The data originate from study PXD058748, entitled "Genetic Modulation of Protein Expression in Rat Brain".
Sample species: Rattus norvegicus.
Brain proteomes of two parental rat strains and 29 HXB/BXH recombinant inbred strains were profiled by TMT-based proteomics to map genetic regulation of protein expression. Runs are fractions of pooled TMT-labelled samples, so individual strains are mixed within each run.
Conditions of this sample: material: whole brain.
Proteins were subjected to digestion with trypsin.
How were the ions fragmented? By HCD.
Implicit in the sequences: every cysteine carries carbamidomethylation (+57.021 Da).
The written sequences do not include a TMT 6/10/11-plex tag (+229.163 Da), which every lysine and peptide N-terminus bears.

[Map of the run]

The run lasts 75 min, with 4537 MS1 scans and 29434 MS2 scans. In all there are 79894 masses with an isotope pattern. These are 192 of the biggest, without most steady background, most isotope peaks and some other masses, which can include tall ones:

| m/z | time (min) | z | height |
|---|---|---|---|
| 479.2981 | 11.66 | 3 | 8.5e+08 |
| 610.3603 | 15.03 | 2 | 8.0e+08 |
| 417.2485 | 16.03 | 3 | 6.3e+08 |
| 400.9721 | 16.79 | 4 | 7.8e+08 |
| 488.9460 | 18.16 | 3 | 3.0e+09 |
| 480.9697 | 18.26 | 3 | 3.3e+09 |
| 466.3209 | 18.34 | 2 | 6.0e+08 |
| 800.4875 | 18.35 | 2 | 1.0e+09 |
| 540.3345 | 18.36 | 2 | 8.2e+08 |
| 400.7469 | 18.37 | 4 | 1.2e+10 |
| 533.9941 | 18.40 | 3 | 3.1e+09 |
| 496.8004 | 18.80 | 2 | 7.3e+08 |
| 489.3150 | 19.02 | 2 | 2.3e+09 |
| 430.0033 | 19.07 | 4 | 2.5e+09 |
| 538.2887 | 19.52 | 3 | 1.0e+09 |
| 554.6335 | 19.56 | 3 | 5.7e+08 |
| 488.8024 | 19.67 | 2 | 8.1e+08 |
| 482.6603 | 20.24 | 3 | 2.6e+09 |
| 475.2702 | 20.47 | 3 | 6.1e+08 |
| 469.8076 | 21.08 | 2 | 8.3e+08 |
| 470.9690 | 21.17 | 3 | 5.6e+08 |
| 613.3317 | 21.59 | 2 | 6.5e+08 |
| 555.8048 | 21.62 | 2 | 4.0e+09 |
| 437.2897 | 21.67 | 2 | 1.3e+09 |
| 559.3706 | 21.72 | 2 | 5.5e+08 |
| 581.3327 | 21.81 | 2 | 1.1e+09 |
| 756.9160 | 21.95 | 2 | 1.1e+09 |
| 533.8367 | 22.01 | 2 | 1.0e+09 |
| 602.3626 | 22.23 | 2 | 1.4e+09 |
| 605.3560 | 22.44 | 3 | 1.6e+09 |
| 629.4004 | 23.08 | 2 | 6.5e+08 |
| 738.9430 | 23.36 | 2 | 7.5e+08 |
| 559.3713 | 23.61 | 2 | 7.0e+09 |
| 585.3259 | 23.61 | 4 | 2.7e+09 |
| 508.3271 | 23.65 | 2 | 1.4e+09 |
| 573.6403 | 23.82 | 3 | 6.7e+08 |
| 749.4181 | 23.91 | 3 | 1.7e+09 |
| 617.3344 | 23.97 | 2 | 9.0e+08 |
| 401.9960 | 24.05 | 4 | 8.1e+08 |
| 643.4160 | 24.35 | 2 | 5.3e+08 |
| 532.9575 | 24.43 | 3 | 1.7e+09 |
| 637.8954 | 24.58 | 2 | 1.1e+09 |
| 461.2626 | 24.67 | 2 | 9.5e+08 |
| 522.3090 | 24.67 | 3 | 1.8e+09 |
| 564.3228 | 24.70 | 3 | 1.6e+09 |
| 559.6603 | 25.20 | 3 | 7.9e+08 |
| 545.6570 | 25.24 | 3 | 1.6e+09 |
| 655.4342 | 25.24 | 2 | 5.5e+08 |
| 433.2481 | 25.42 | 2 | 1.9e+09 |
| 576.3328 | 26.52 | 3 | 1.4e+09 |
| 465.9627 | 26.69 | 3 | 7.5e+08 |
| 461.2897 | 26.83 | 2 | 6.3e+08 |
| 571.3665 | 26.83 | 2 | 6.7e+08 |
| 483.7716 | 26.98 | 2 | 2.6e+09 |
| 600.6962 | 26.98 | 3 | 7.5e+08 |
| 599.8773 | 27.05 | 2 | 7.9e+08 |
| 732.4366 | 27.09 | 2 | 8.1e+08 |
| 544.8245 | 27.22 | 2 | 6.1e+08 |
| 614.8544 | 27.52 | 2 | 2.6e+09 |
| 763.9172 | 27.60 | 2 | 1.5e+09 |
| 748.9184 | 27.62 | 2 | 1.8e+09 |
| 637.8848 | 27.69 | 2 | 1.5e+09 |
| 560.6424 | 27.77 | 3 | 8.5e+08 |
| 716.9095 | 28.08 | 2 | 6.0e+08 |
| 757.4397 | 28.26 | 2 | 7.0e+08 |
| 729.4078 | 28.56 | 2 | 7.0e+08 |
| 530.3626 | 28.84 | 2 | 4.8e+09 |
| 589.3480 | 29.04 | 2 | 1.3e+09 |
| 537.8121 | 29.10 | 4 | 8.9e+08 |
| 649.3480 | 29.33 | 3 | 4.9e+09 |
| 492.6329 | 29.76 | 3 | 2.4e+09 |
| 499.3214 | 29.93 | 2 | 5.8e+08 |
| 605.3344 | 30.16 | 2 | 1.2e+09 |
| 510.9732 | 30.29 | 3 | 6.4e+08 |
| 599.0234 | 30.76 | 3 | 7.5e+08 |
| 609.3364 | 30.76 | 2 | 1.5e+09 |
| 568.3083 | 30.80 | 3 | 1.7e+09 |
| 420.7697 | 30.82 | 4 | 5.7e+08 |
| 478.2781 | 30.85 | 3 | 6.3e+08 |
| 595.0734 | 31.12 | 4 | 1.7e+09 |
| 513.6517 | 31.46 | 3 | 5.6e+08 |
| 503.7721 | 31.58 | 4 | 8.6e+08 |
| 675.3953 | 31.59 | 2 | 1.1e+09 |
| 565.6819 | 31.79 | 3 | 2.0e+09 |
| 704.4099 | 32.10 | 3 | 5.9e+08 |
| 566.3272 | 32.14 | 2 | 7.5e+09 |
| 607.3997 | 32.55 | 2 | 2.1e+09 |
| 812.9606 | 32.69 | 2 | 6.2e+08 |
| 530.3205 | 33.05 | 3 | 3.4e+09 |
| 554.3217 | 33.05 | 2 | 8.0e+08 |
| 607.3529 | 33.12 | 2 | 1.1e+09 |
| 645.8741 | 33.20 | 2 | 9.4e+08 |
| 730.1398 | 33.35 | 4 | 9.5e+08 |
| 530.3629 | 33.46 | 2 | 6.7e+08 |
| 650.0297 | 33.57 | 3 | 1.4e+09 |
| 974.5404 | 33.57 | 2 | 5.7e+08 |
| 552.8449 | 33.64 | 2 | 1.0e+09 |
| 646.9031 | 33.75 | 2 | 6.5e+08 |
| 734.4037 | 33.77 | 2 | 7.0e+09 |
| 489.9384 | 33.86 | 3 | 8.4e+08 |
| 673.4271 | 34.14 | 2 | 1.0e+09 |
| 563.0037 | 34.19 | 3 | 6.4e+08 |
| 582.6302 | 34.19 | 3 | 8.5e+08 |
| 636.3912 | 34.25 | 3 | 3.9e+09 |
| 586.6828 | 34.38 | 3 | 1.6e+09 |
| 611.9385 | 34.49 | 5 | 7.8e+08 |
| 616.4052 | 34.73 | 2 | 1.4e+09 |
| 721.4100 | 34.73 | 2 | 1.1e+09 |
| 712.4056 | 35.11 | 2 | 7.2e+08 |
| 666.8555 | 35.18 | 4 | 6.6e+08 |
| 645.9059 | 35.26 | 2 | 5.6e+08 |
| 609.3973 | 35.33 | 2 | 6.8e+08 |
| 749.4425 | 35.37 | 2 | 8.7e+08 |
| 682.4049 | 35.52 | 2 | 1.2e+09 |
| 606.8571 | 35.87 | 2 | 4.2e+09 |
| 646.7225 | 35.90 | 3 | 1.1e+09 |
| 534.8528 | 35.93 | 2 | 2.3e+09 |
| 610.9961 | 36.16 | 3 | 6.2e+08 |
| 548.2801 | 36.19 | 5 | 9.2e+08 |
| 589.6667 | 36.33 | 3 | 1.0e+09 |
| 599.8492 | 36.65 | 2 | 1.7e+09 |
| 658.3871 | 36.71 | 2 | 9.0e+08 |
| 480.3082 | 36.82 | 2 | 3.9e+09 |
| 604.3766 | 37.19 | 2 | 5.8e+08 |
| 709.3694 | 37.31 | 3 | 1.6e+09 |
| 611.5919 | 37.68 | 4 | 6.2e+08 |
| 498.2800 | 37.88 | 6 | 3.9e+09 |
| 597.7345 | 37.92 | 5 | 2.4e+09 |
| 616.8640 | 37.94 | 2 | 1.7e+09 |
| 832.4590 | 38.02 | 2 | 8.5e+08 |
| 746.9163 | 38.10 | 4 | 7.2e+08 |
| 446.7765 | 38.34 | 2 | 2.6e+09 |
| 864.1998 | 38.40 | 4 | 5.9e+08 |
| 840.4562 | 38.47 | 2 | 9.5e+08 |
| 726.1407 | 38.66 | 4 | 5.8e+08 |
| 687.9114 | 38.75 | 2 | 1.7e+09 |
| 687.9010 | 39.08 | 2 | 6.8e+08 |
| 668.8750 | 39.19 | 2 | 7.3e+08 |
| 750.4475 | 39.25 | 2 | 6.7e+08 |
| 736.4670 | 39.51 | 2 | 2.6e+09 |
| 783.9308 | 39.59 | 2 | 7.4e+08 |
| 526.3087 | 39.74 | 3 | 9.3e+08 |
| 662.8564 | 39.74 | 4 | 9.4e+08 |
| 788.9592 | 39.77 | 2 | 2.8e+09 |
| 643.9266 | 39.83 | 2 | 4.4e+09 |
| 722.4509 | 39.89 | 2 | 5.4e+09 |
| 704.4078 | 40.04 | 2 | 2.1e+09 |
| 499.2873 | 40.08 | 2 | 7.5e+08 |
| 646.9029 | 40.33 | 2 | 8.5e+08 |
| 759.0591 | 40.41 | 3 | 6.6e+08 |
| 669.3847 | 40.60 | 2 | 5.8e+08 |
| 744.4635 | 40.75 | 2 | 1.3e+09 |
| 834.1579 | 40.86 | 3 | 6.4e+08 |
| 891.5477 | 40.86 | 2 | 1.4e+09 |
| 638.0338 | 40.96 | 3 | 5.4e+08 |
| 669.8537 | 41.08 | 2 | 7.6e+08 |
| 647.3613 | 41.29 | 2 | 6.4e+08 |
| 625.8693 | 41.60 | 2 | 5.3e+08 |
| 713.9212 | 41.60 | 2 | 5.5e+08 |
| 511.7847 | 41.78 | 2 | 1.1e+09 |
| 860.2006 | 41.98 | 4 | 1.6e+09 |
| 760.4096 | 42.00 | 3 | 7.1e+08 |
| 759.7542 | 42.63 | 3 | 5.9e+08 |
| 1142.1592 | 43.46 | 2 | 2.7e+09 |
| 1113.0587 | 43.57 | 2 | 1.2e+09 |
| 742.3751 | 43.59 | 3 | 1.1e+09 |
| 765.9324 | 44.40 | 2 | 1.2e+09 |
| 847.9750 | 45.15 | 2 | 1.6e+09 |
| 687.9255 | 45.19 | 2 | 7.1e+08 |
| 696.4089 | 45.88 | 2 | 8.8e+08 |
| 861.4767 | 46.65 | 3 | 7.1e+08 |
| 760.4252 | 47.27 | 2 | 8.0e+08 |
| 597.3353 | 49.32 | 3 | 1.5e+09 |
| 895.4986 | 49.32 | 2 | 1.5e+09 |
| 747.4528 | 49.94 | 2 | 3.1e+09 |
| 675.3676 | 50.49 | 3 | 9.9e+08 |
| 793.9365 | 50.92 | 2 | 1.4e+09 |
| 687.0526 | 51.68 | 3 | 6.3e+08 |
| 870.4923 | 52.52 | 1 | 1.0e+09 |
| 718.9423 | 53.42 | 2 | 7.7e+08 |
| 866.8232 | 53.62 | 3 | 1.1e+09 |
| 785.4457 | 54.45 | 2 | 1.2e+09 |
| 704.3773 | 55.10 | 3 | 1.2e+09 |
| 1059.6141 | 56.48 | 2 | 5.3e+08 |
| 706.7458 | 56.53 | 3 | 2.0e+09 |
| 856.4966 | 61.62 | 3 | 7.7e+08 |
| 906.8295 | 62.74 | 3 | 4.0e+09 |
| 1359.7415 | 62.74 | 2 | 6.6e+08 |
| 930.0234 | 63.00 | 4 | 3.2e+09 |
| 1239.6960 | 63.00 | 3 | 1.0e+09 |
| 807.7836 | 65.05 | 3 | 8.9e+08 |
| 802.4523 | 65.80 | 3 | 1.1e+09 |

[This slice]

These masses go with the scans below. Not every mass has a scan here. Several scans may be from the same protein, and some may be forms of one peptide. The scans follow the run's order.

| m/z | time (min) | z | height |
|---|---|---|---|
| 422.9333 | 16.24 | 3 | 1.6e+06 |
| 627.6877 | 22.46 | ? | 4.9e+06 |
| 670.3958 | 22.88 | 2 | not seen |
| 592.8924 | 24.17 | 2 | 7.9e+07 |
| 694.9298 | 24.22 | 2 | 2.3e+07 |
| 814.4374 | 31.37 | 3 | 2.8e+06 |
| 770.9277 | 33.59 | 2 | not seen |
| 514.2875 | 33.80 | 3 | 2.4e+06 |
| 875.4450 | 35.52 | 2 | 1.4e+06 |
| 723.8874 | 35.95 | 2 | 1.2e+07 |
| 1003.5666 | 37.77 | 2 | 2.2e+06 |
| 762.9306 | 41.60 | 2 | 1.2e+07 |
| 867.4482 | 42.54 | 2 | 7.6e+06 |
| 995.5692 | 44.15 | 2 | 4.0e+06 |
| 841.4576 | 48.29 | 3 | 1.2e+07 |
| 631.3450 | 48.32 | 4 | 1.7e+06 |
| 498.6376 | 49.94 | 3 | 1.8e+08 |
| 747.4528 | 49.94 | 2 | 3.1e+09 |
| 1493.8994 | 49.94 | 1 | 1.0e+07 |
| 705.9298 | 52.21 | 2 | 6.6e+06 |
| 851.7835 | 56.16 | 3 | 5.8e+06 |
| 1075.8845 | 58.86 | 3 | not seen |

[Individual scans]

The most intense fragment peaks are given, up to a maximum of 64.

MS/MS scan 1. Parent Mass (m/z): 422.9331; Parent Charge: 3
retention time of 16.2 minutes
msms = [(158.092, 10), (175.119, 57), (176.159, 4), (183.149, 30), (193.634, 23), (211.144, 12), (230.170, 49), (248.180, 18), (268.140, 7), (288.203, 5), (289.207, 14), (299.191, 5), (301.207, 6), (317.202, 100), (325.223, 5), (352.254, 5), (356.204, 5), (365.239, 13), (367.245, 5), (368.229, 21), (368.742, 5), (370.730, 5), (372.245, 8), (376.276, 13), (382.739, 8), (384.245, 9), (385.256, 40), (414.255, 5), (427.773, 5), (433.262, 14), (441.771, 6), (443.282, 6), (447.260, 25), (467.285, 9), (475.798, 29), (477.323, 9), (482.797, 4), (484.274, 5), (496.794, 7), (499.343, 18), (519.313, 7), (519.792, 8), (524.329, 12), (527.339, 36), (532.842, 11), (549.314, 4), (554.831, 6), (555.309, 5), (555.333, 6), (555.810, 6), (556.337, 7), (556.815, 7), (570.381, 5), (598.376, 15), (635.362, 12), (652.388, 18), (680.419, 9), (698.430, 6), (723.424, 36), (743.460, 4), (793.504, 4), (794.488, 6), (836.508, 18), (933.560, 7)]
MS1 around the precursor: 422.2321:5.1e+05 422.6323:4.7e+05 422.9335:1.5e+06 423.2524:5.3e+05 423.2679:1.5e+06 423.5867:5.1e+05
Fragment annotation:
y1 +R: 175.119
y2 +L: 288.203
y3 +P: 385.256
y6(2+) +AQR: 370.730
y8(2+) +PL: 475.798
b1 +S: 317.202
b2 +P: 414.255
b3 +L: 527.339
b4 +A: 598.376
b6(2+) +QR: 441.771
y1-NH3: 158.092
y3-H2O: 367.245
y3-NH3: 368.229
y4-NH3: 524.329
y5-NH3: 652.388
y6-NH3: 723.424
y7-NH3: 836.508
y8-NH3: 933.560
y8-NH3(2+): 467.285
b6-NH3(2+): 433.262
a1: 289.207
a3: 499.343
a4: 570.381
int PL-CO: 183.149
int PL: 211.144
int AQR: 356.204
whole tag: 230.170
Likeliest peptide: SPLAQRPLR
Estimated probability: 0.99

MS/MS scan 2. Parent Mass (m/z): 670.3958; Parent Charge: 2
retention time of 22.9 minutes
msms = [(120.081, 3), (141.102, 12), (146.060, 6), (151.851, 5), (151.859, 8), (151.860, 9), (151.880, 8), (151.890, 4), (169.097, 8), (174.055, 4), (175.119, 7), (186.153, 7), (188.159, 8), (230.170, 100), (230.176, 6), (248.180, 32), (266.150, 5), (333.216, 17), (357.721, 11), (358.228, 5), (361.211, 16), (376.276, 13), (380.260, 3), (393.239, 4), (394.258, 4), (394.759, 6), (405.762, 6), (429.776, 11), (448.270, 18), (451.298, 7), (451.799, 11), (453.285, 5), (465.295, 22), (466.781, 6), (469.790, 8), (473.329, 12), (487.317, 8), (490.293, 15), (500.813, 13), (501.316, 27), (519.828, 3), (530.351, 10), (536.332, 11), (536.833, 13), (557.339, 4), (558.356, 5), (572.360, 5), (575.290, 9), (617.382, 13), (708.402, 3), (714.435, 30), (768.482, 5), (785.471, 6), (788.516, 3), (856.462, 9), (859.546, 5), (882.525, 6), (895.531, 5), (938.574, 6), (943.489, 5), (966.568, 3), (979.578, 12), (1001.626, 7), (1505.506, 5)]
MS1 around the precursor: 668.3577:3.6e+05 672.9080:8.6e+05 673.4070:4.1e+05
Fragment annotation:
y1 +K: 376.276
y2 +P: 473.329
y3 +G: 530.351
y4 +S: 617.382
y5 +P: 714.435
y5(2+): 357.721
y6 +A: 785.471
y6(2+): 393.239
y7 +P: 882.525
y8 +P: 979.578
y8(2+): 490.293
b1 +M: 361.211
a1: 333.216
int PPA: 266.150
whole tag: 230.170
Likeliest peptide: MPPAPSGPK
Estimated probability: 0.99

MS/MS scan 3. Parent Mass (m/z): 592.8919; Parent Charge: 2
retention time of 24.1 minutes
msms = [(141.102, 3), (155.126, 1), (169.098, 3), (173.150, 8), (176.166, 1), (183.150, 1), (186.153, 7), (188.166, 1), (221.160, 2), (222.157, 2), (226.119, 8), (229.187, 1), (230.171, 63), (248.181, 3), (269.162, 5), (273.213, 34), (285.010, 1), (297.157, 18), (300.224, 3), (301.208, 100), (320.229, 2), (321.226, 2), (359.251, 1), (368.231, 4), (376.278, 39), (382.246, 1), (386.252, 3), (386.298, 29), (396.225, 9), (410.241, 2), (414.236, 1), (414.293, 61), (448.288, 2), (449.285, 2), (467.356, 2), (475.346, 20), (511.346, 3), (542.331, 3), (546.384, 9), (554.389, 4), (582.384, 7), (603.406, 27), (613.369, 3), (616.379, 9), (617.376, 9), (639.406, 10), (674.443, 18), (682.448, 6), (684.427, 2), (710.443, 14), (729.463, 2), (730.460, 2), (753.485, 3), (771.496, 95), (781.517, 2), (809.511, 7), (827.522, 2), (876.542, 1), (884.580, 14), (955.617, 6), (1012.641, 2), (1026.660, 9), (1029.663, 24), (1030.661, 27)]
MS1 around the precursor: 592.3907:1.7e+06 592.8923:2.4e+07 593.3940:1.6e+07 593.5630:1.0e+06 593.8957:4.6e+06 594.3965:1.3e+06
Fragment annotation:
y1 +K: 376.278
y2 +V: 475.346
y3 +A: 546.384
y4 +G: 603.406
y5 +A: 674.443
y6 +P: 771.496
y6(2+): 386.252
y7 +L: 884.580
b1 +A: 301.208
b2 +L: 414.293
b3 +P: 511.346
b4 +A: 582.384
b5 +G: 639.406
b6 +A: 710.443
b7 +V: 809.511
y1-NH3: 359.251
a1: 273.213
a2: 386.298
a4: 554.389
a6: 682.448
a7: 781.517
int PA-CO: 141.102
int PA: 169.098
int PAG: 226.119
int PAGA: 297.157
int PAGAV: 396.225
whole tag: 230.171
Likeliest peptide: ALPAGAVK
Estimated probability: 0.99

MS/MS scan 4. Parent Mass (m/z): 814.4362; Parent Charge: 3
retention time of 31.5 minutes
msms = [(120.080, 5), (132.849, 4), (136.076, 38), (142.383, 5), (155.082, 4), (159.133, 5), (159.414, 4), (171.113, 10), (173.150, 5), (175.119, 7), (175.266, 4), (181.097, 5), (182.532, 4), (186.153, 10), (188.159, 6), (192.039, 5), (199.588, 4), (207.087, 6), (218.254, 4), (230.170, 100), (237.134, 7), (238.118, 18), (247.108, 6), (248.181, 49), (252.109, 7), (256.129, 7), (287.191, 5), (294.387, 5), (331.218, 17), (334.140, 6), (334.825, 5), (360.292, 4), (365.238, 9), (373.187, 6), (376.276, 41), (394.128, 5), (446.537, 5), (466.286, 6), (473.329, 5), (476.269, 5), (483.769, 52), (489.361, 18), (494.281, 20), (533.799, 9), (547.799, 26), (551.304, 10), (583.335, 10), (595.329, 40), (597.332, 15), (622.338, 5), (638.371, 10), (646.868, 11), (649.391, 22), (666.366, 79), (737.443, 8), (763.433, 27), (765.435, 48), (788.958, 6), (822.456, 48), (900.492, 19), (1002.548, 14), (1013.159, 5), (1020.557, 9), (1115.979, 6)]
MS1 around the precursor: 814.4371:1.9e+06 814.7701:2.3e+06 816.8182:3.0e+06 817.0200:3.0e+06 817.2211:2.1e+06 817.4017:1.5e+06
Fragment annotation:
y1 +K: 376.276
y2 +L: 489.361
y3 +C: 649.391
y4 +N: 763.433
y5 +H: 900.492
b1 +T: 331.218
b2 +Y: 494.281
b3 +T: 595.329
b4 +A: 666.366
b5 +V: 765.435
b6 +G: 822.456
b8 +PT: 1020.557
b2-H2O: 476.269
b8-H2O: 1002.548
a2: 466.286
a4: 638.371
a5: 737.443
int GP: 155.082
int AV: 171.113
int VH: 237.134
int GPT-H2O: 238.118
int HN: 252.109
int GPT: 256.129
Imm-Y: 136.076
whole tag: 230.170
Likeliest peptide: TYTAVGPTYSTAVHNCLK
Estimated probability: 0.99

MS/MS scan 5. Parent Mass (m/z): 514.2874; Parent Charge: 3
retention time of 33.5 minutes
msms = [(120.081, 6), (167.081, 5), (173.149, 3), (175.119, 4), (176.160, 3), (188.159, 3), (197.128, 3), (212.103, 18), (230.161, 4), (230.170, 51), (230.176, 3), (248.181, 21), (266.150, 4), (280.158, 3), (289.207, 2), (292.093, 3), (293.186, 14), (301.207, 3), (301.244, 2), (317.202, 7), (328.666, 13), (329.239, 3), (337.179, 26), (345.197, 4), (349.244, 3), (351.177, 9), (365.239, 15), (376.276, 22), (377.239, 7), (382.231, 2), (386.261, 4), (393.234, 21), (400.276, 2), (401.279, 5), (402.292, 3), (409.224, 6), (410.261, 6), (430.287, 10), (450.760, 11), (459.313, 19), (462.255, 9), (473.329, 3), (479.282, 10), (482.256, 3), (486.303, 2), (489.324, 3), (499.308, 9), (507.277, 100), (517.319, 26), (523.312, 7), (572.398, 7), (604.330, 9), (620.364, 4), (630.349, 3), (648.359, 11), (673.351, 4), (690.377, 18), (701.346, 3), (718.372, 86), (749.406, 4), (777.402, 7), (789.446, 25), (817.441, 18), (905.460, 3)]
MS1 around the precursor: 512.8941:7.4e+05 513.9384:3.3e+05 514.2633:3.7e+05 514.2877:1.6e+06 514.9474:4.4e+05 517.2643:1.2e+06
Fragment annotation:
y1 +K: 376.276
y2 +M(ox): 523.312
b1 +S: 317.202
b2 +I: 430.287
b3 +S: 517.319
b4 +M: 648.359
b5 +E: 777.402
b6 +Q: 905.460
y2-CH4SO: 459.313
y3-CH4SO: 572.398
b3-H2O: 499.308
b4-H2O: 630.349
a1: 289.207
a2: 402.292
a3: 489.324
a4: 620.364
a5: 749.406
whole tag: 230.170
Likeliest peptide: SISMEQLM(ox)K
Estimated probability: 0.99

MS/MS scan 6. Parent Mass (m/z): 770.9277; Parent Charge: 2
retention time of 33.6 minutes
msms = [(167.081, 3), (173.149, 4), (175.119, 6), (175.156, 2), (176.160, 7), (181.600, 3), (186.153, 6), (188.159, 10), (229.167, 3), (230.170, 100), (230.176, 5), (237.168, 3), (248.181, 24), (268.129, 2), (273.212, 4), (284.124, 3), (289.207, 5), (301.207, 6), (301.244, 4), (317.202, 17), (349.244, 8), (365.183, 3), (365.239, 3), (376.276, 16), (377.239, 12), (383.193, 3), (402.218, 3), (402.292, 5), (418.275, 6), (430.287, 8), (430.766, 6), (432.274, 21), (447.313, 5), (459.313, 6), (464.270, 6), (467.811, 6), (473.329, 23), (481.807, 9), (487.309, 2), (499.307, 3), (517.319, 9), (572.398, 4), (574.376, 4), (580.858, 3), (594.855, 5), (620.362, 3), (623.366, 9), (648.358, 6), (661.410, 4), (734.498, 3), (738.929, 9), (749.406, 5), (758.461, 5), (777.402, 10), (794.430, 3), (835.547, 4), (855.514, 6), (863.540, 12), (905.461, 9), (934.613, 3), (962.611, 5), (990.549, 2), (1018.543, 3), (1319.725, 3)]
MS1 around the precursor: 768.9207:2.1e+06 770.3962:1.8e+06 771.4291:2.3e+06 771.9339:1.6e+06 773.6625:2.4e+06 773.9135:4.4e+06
Same neutral mass as scan 5, at another charge and at about the same time. Recurring here: scan 5's b1, b2, b3, b4, b5, b6 and y1.
Fragment annotation:
y1 +K: 376.276
b1 +S: 317.202
b2 +I: 430.287
b3 +S: 517.319
b4 +M: 648.358
b5 +E: 777.402
b6 +Q: 905.461
b7 +L: 1018.543
y2-CH4SO: 459.313
y3-CH4SO: 572.398
b3-H2O: 499.307
a1: 289.207
a2: 402.292
a4: 620.362
a5: 749.406
a7: 990.549
precursor-CH4SO(2+): 738.929
whole tag: 230.170
Likeliest peptide: SISMEQLM(ox)K
Estimated probability: 0.99

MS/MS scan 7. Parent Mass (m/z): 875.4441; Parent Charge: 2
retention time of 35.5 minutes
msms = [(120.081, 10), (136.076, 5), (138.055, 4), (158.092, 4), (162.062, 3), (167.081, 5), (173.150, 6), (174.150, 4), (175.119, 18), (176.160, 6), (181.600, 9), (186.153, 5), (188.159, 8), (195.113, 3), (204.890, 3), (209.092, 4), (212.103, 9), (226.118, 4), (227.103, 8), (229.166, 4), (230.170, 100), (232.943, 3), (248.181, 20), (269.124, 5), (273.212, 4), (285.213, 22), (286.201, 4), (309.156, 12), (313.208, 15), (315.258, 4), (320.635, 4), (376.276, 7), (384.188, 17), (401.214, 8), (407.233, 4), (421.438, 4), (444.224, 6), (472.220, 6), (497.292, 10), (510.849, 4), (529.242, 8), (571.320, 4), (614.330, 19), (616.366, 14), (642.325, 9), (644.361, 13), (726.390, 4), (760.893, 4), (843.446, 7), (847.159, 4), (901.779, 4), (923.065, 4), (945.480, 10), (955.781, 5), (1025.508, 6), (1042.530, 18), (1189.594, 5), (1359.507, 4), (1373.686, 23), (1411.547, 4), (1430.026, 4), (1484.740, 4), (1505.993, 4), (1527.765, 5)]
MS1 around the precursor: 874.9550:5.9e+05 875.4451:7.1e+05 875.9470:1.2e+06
Fragment annotation:
y1 +R: 175.119
y3 +PE: 401.214
y5 +GL: 571.320
y8 +PNY: 945.480
y9 +P: 1042.530
y10 +F: 1189.594
y12 +PS: 1373.686
y1-NH3: 158.092
y3-NH3: 384.188
y9-NH3: 1025.508
b3-CH4SO: 497.292
b4-CH4SO: 644.361
precursor-CH4SO(2+): 843.446
int PPN: 309.156
int PPNY: 472.220
int PPNYG: 529.242
int PPNYGL: 642.325
Imm-F: 120.081
Imm-Y: 136.076
whole tag: 230.170
Likeliest peptide: M(ox)PSFPPNYGLPER
Estimated probability: 0.99

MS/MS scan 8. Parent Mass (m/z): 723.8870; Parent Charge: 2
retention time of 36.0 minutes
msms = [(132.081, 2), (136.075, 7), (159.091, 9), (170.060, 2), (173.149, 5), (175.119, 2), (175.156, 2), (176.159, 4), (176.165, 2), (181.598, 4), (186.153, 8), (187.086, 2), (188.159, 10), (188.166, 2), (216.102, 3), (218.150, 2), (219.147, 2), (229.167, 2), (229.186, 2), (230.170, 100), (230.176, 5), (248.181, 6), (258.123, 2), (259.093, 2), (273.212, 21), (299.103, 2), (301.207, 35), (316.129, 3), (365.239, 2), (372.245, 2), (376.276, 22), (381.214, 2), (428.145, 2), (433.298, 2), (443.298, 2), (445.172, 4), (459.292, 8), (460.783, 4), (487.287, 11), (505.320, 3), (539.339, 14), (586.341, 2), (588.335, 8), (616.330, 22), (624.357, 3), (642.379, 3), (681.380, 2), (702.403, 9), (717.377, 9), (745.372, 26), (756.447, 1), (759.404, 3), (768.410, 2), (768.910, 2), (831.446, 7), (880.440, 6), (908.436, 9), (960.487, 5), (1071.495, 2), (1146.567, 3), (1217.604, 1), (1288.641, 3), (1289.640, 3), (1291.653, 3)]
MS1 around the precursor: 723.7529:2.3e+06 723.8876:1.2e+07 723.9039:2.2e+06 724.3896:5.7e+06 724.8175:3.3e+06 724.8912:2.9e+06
Fragment annotation:
y1 +K: 376.276
y2 +Y: 539.339
y3 +Y: 702.403
y4 +E: 831.446
y5 +E: 960.487
y6 +W: 1146.567
b1 +A: 301.207
b2 +W: 487.287
b3 +E: 616.330
b4 +E: 745.372
b5 +Y: 908.436
b6 +Y: 1071.495
a1: 273.212
a2: 459.292
a3: 588.335
a4: 717.377
a5: 880.440
int EE: 259.093
int WE: 316.129
int WEE: 445.172
Imm-Y: 136.075
Imm-W: 159.091
whole tag: 230.170
Likeliest peptide: AWEEYYK
Estimated probability: 0.99

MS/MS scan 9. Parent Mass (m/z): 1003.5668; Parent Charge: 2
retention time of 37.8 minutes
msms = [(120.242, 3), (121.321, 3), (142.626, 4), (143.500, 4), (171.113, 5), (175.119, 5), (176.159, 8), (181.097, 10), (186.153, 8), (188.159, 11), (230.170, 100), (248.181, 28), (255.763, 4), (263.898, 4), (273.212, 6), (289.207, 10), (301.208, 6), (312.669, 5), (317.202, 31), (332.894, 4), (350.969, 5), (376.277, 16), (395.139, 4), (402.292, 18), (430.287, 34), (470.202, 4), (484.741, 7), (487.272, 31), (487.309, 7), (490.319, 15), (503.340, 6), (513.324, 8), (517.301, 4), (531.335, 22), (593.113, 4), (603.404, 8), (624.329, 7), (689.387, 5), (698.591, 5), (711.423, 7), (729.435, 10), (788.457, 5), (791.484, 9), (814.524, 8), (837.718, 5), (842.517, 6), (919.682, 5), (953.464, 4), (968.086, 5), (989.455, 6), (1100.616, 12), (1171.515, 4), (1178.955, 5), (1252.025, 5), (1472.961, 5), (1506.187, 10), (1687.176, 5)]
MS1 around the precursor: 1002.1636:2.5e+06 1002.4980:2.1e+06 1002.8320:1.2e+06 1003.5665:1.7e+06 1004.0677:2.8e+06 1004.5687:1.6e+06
Fragment annotation:
y1 +K: 376.277
y2 +N: 490.319
y3 +L: 603.404
y5 +ST: 791.484
b1 +S: 317.202
b2 +L: 430.287
b3 +T: 531.335
b5 +PT: 729.435
b6 +L: 842.517
y8-CH4SO: 1100.616
b3-H2O: 513.324
b5-H2O: 711.423
a1: 289.207
a2: 402.292
a3: 503.340
a6: 814.524
whole tag: 230.170
Likeliest peptide: SLTPTLPM(ox)ESTLNK
Estimated probability: 0.99

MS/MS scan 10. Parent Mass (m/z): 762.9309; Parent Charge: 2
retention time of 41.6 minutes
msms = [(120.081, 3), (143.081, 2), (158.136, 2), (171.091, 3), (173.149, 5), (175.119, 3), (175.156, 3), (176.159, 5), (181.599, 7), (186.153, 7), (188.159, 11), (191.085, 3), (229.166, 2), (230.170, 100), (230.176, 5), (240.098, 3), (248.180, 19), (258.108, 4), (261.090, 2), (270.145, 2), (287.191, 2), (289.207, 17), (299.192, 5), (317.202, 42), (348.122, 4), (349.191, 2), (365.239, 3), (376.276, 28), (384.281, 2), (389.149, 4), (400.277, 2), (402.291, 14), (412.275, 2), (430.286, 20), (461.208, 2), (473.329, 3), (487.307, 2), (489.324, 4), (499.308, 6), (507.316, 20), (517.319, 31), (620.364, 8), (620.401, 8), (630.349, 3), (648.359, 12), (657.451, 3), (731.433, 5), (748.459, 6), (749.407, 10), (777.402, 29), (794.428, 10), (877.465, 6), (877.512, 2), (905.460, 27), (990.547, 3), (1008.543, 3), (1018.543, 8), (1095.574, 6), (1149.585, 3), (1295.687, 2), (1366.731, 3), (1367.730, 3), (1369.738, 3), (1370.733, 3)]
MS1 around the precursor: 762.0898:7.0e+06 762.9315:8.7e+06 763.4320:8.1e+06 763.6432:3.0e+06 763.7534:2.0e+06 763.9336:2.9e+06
Relative to scan 5, this peptide measures about 15.99 Da lighter. The peaks in common include that scan's b1, b2, b3, b4, b5, b6 and y1. Shifted by that mass: that scan's y2 to 507.316.
Fragment annotation:
y1 +K: 376.276
y2 +M: 507.316
y3 +L: 620.401
y4 +Q: 748.459
y6 +ME: 1008.543
y7 +S: 1095.574
b1 +S: 317.202
b2 +I: 430.286
b3 +S: 517.319
b4 +M: 648.359
b5 +E: 777.402
b6 +Q: 905.460
b7 +L: 1018.543
b8 +M: 1149.585
y4-NH3: 731.433
b2-H2O: 412.275
b3-H2O: 499.308
b4-H2O: 630.349
a1: 289.207
a2: 402.291
a3: 489.324
a4: 620.364
a5: 749.407
a6: 877.465
a7: 990.547
int EQ-H2O: 240.098
int EQ: 258.108
int ME: 261.090
int SME: 348.122
int MEQ: 389.149
int ISME: 461.208
whole tag: 230.170
Likeliest peptide: SISMEQLMK
Estimated probability: 0.99

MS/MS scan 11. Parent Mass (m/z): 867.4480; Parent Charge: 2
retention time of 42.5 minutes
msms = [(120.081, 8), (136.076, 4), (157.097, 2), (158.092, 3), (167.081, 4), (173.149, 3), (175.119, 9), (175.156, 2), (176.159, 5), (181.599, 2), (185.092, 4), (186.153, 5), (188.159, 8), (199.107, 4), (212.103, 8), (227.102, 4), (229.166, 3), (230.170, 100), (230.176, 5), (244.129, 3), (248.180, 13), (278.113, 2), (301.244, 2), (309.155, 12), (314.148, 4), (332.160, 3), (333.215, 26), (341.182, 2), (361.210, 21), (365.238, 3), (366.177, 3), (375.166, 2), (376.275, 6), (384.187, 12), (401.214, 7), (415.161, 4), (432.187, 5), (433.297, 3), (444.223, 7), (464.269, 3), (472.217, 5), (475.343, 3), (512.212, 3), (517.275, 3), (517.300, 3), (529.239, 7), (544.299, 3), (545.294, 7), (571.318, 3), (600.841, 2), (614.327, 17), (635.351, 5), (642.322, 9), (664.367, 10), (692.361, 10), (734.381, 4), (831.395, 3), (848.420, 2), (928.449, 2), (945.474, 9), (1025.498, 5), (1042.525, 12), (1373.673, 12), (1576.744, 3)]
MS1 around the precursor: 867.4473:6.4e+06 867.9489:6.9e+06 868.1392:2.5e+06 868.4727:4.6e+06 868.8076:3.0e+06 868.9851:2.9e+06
Compared with scan 7, the neutral mass is about 15.99 Da lighter. Shared peaks include that scan's y1, y3, y5, y8, y9 and y12.
Fragment annotation:
y1 +R: 175.119
y3 +PE: 401.214
y5 +GL: 571.318
y6 +Y: 734.381
y7 +N: 848.420
y8 +P: 945.474
y9 +P: 1042.525
y12 +PSF: 1373.673
b1 +M: 361.210
b3 +PS: 545.294
b4 +F: 692.361
y1-NH3: 158.092
y3-NH3: 384.187
y7-NH3: 831.395
y8-NH3: 928.449
y9-NH3: 1025.498
a1: 333.215
a3: 517.300
a4: 664.367
int PPN: 309.155
int PSF-H2O: 314.148
int PSF: 332.160
int PNY: 375.166
int PNYG: 432.187
int PPNY: 472.217
int PPNYG: 529.239
int PPNYGL: 642.322
Imm-F: 120.081
Imm-Y: 136.076
whole tag: 230.170
Likeliest peptide: MPSFPPNYGLPER
Estimated probability: 0.99

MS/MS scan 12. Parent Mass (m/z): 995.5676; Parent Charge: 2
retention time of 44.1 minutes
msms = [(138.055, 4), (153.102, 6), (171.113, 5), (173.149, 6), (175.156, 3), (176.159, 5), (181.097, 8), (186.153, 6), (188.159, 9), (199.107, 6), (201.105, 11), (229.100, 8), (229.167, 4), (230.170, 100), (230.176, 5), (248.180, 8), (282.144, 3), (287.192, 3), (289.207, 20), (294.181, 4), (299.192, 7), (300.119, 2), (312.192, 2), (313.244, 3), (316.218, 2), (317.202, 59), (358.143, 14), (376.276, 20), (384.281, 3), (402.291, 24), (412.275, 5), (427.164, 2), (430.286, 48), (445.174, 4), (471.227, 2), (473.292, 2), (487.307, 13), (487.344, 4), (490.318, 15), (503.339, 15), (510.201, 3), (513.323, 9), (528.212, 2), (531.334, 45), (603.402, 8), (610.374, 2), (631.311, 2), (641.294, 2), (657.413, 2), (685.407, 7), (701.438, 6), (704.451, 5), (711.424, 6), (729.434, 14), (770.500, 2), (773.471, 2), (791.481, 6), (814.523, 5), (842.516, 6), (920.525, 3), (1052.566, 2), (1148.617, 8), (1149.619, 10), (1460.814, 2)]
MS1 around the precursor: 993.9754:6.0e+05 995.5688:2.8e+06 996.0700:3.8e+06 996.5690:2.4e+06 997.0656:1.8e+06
Against scan 9, this peptide measures about 16.00 Da lighter. Shared peaks include that scan's b2, b3, b5, b6, y1, y2, y3 and y5.
Fragment annotation:
y1 +K: 376.276
y2 +N: 490.318
y3 +L: 603.402
y4 +T: 704.451
y5 +S: 791.481
y6 +E: 920.525
y8 +PM: 1148.617
b1 +S: 317.202
b2 +L: 430.286
b3 +T: 531.334
b5 +PT: 729.434
b6 +L: 842.516
y2-NH3: 473.292
y5-H2O: 773.471
b2-H2O: 412.275
b3-H2O: 513.323
b4-H2O: 610.374
b5-H2O: 711.424
a1: 289.207
a2: 402.291
a3: 503.339
a5: 701.438
a6: 814.523
int TP-CO: 171.113
int TP-H2O: 181.097
int TP: 199.107
int PM-CO: 201.105
int PM: 229.100
int LTP-H2O: 294.181
int LTP: 312.192
int PME: 358.143
int PMES: 445.174
int LPME: 471.227
whole tag: 230.170
y8 13C: 1149.619
Likeliest peptide: SLTPTLPMESTLNK
Estimated probability: 0.99

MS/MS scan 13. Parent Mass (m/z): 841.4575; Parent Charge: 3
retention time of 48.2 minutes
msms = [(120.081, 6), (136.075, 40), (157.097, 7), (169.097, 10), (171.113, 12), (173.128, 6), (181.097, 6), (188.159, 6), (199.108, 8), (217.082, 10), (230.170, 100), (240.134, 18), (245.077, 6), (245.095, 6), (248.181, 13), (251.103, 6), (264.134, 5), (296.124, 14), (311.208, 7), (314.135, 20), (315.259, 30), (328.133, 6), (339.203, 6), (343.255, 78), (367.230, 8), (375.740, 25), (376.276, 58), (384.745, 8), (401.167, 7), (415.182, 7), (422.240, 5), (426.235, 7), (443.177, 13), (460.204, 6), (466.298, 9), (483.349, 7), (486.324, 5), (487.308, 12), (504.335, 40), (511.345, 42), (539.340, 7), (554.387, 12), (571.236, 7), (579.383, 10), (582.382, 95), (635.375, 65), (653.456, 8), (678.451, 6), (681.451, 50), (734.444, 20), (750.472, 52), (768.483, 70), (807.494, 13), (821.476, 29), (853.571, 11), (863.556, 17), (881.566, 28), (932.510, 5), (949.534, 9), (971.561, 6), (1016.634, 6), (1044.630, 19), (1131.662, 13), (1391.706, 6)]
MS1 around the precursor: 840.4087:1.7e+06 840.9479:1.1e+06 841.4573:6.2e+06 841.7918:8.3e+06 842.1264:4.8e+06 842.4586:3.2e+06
Fragment annotation:
y1 +K: 376.276
y2 +Q: 504.335
y3 +M: 635.375
y4 +V: 734.444
y5 +S: 821.476
y6 +Q: 949.534
y10: 1391.706
b1 +L: 343.255
b3 +PA: 511.345
b4 +A: 582.382
b5 +V: 681.451
b6 +S: 768.483
b7 +L: 881.566
b8 +Y: 1044.630
b9 +S: 1131.662
y2-H2O: 486.324
y2-NH3: 487.308
y6-NH3: 932.510
b6-H2O: 750.472
b7-H2O: 863.556
a1: 315.259
a3: 483.349
a4: 554.387
a5: 653.456
a7: 853.571
a8: 1016.634
int PA: 169.097
int AV: 171.113
int PT-H2O: 181.097
int PT: 199.108
int TD: 217.082
int PAA: 240.134
int DE: 245.077
int YS: 251.103
int PTD-H2O: 296.124
int PTD: 314.135
int PAAV: 339.203
int SPTD: 401.167
int PAAVS: 426.235
int PTDE: 443.177
int PTDEQ: 571.236
Imm-Y: 136.075
whole tag: 230.170
Likeliest peptide: LPAAVSLYSPTDEQSVMQK
Estimated probability: 0.99

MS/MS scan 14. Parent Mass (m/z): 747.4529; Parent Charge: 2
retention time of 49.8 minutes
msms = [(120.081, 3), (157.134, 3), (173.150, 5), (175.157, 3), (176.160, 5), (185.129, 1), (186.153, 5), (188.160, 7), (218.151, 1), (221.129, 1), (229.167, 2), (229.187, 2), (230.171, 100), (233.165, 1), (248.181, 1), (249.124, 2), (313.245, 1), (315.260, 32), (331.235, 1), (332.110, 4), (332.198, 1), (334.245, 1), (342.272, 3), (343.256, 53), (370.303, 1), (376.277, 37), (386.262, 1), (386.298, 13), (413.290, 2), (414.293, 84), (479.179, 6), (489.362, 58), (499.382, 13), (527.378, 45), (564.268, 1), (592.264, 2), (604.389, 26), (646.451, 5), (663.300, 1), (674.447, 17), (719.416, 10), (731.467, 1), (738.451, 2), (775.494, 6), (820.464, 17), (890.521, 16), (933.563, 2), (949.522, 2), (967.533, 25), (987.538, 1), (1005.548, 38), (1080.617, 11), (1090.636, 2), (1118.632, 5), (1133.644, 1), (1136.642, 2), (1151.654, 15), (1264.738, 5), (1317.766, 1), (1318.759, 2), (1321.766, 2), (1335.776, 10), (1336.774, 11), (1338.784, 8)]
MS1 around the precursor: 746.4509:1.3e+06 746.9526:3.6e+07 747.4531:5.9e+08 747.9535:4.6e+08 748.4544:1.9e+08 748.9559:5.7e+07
Fragment annotation:
y1 +K: 376.277
y2 +I: 489.362
y3 +D: 604.389
y4 +D: 719.416
y5 +T: 820.464
y6 +F: 967.533
y7 +I: 1080.617
y8 +A: 1151.654
b1 +L: 343.256
b2 +A: 414.293
b3 +I: 527.378
b4 +F: 674.447
b5 +T: 775.494
b6 +D: 890.521
b7 +D: 1005.548
b8 +I: 1118.632
y6-H2O: 949.522
y8-H2O: 1133.644
b7-H2O: 987.538
a1: 315.260
a2: 386.298
a3: 499.382
a4: 646.451
a8: 1090.636
precursor-H2O(2+): 738.451
int AI-CO: 157.134
int AI: 185.129
int FT-CO: 221.129
int FT: 249.124
int TDD: 332.110
int AIF: 332.198
int FTDD: 479.179
Imm-F: 120.081
whole tag: 230.171
Likeliest peptide: LAIFTDDIK
Estimated probability: 0.99

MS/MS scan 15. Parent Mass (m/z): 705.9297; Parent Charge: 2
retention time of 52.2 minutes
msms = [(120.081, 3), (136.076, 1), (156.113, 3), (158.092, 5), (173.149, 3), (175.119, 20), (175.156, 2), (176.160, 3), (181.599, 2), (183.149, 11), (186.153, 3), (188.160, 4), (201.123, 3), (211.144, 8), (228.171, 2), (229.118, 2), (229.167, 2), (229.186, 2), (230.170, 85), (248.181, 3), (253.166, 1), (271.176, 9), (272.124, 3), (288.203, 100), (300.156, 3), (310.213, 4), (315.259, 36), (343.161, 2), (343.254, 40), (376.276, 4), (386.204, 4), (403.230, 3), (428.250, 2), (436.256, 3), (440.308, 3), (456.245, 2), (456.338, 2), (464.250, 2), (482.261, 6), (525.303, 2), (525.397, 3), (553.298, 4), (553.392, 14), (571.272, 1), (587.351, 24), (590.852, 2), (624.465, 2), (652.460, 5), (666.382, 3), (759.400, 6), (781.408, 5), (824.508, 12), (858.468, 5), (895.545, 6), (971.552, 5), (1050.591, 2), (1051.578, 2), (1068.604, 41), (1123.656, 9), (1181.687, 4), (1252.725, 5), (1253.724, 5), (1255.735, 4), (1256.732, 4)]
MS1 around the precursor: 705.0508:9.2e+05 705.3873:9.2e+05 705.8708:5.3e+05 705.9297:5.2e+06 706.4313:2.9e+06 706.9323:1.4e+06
Fragment annotation:
y1 +R: 175.119
y2 +L: 288.203
y3 +D: 403.230
y5 +AI: 587.351
y7 +GD: 759.400
y8 +V: 858.468
y9 +L: 971.552
y10 +P: 1068.604
b1 +L: 343.254
b2 +P: 440.308
b3 +L: 553.392
b4 +V: 652.460
b6 +GD: 824.508
b7 +A: 895.545
b9 +ID: 1123.656
y1-NH3: 158.092
y2-NH3: 271.176
y3-NH3: 386.204
y10-H2O: 1050.591
y10-NH3: 1051.578
a1: 315.259
a3: 525.397
a4: 624.465
int PL-CO: 183.149
int ID-CO: 201.123
int PL: 211.144
int ID: 229.118
int VGD: 272.124
int DAI: 300.156
int PLV: 310.213
int VGDA: 343.161
int PLVGD: 482.261
int PLVGDA: 553.298
whole tag: 230.170
Likeliest peptide: LPLVGDAIDLR
Estimated probability: 0.99

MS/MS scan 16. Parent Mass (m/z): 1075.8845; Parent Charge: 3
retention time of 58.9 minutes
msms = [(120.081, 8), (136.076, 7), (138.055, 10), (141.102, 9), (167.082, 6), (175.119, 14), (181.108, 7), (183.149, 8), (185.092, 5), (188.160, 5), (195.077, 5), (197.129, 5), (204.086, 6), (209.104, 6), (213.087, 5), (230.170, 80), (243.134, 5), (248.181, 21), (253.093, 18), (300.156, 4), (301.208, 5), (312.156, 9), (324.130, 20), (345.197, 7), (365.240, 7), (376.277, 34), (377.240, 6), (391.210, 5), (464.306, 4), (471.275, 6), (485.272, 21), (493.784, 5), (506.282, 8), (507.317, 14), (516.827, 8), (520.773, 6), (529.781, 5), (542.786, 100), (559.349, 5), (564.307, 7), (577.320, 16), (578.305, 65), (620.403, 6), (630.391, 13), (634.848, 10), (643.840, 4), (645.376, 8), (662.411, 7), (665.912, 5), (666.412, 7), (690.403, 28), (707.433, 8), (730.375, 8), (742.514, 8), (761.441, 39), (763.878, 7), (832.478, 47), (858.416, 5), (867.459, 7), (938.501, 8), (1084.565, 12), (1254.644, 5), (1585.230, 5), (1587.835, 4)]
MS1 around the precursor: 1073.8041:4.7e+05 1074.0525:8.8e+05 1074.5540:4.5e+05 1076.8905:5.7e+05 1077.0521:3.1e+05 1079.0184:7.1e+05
Fragment annotation:
y1 +K: 376.277
y2 +M: 507.317
y3 +L: 620.403
y4 +S: 707.433
y5 +C: 867.459
y6 +A: 938.501
y9 +NTT: 1254.644
b1 +F: 377.240
b2 +E: 506.282
b3 +A: 577.320
b4 +L: 690.403
b5 +A: 761.441
b6 +A: 832.478
b7(2+) +H: 485.272
b8 +D: 1084.565
b8(2+): 542.786
b9(2+) +A: 578.305
b10(2+) +L: 634.848
a4: 662.411
int AH-CO: 181.108
int AH: 209.104
int EL: 243.134
int HD: 253.093
int DAL: 300.156
int AHD: 324.130
Imm-F: 120.081
whole tag: 230.170
Likeliest peptide: FEALAAHDALVELSGAM(ox)NTTACSLMK
Estimated probability: 0.99

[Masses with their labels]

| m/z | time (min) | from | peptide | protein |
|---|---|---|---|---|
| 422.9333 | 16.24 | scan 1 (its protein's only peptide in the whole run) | SPLAQRPLR | Cacna1g (rests on one peptide) |
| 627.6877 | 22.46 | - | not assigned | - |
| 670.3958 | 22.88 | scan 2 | MPPAPSGPK | Pclo |
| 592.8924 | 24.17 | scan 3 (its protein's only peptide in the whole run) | ALPAGAVK | Rpl6 (rests on one peptide) |
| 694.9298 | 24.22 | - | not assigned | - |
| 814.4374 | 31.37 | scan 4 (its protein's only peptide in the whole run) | TYTAVGPTYSTAVHNCLK | Pde1b (rests on one peptide) |
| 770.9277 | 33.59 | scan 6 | SISMEQLM(ox)K | Pclo |
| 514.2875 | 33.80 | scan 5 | SISMEQLM(ox)K | Pclo |
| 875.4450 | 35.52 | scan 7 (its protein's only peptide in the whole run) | M(ox)PSFPPNYGLPER | Ndufb7 (rests on one peptide) |
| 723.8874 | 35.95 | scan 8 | AWEEYYK | Khsrp (or a close relative) |
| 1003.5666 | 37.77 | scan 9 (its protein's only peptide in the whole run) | SLTPTLPM(ox)ESTLNK | Cast (rests on one peptide) |
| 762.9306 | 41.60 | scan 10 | SISMEQLMK | Pclo |
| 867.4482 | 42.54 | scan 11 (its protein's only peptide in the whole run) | MPSFPPNYGLPER | Ndufb7 (rests on one peptide) |
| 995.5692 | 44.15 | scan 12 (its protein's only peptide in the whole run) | SLTPTLPMESTLNK | Cast (rests on one peptide) |
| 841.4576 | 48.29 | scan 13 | LPAAVSLYSPTDEQSVMQK | Pclo |
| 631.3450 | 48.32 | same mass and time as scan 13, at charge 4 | LPAAVSLYSPTDEQSVMQK | Pclo |
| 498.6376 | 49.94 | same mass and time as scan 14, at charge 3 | LAIFTDDIK | Stx1b |
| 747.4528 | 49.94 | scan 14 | LAIFTDDIK | Stx1b |
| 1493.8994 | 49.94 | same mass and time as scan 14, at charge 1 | LAIFTDDIK | Stx1b |
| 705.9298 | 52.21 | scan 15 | LPLVGDAIDLR | a variant or close relative of Pclo |
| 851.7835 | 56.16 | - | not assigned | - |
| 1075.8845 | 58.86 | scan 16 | FEALAAHDALVELSGAM(ox)NTTACSLMK | Fh |

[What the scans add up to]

- Scans 2, 5, 6, 10, 13 and 15: 4 peptides of Protein piccolo (Pclo, Q9JKS6) or of its close relatives.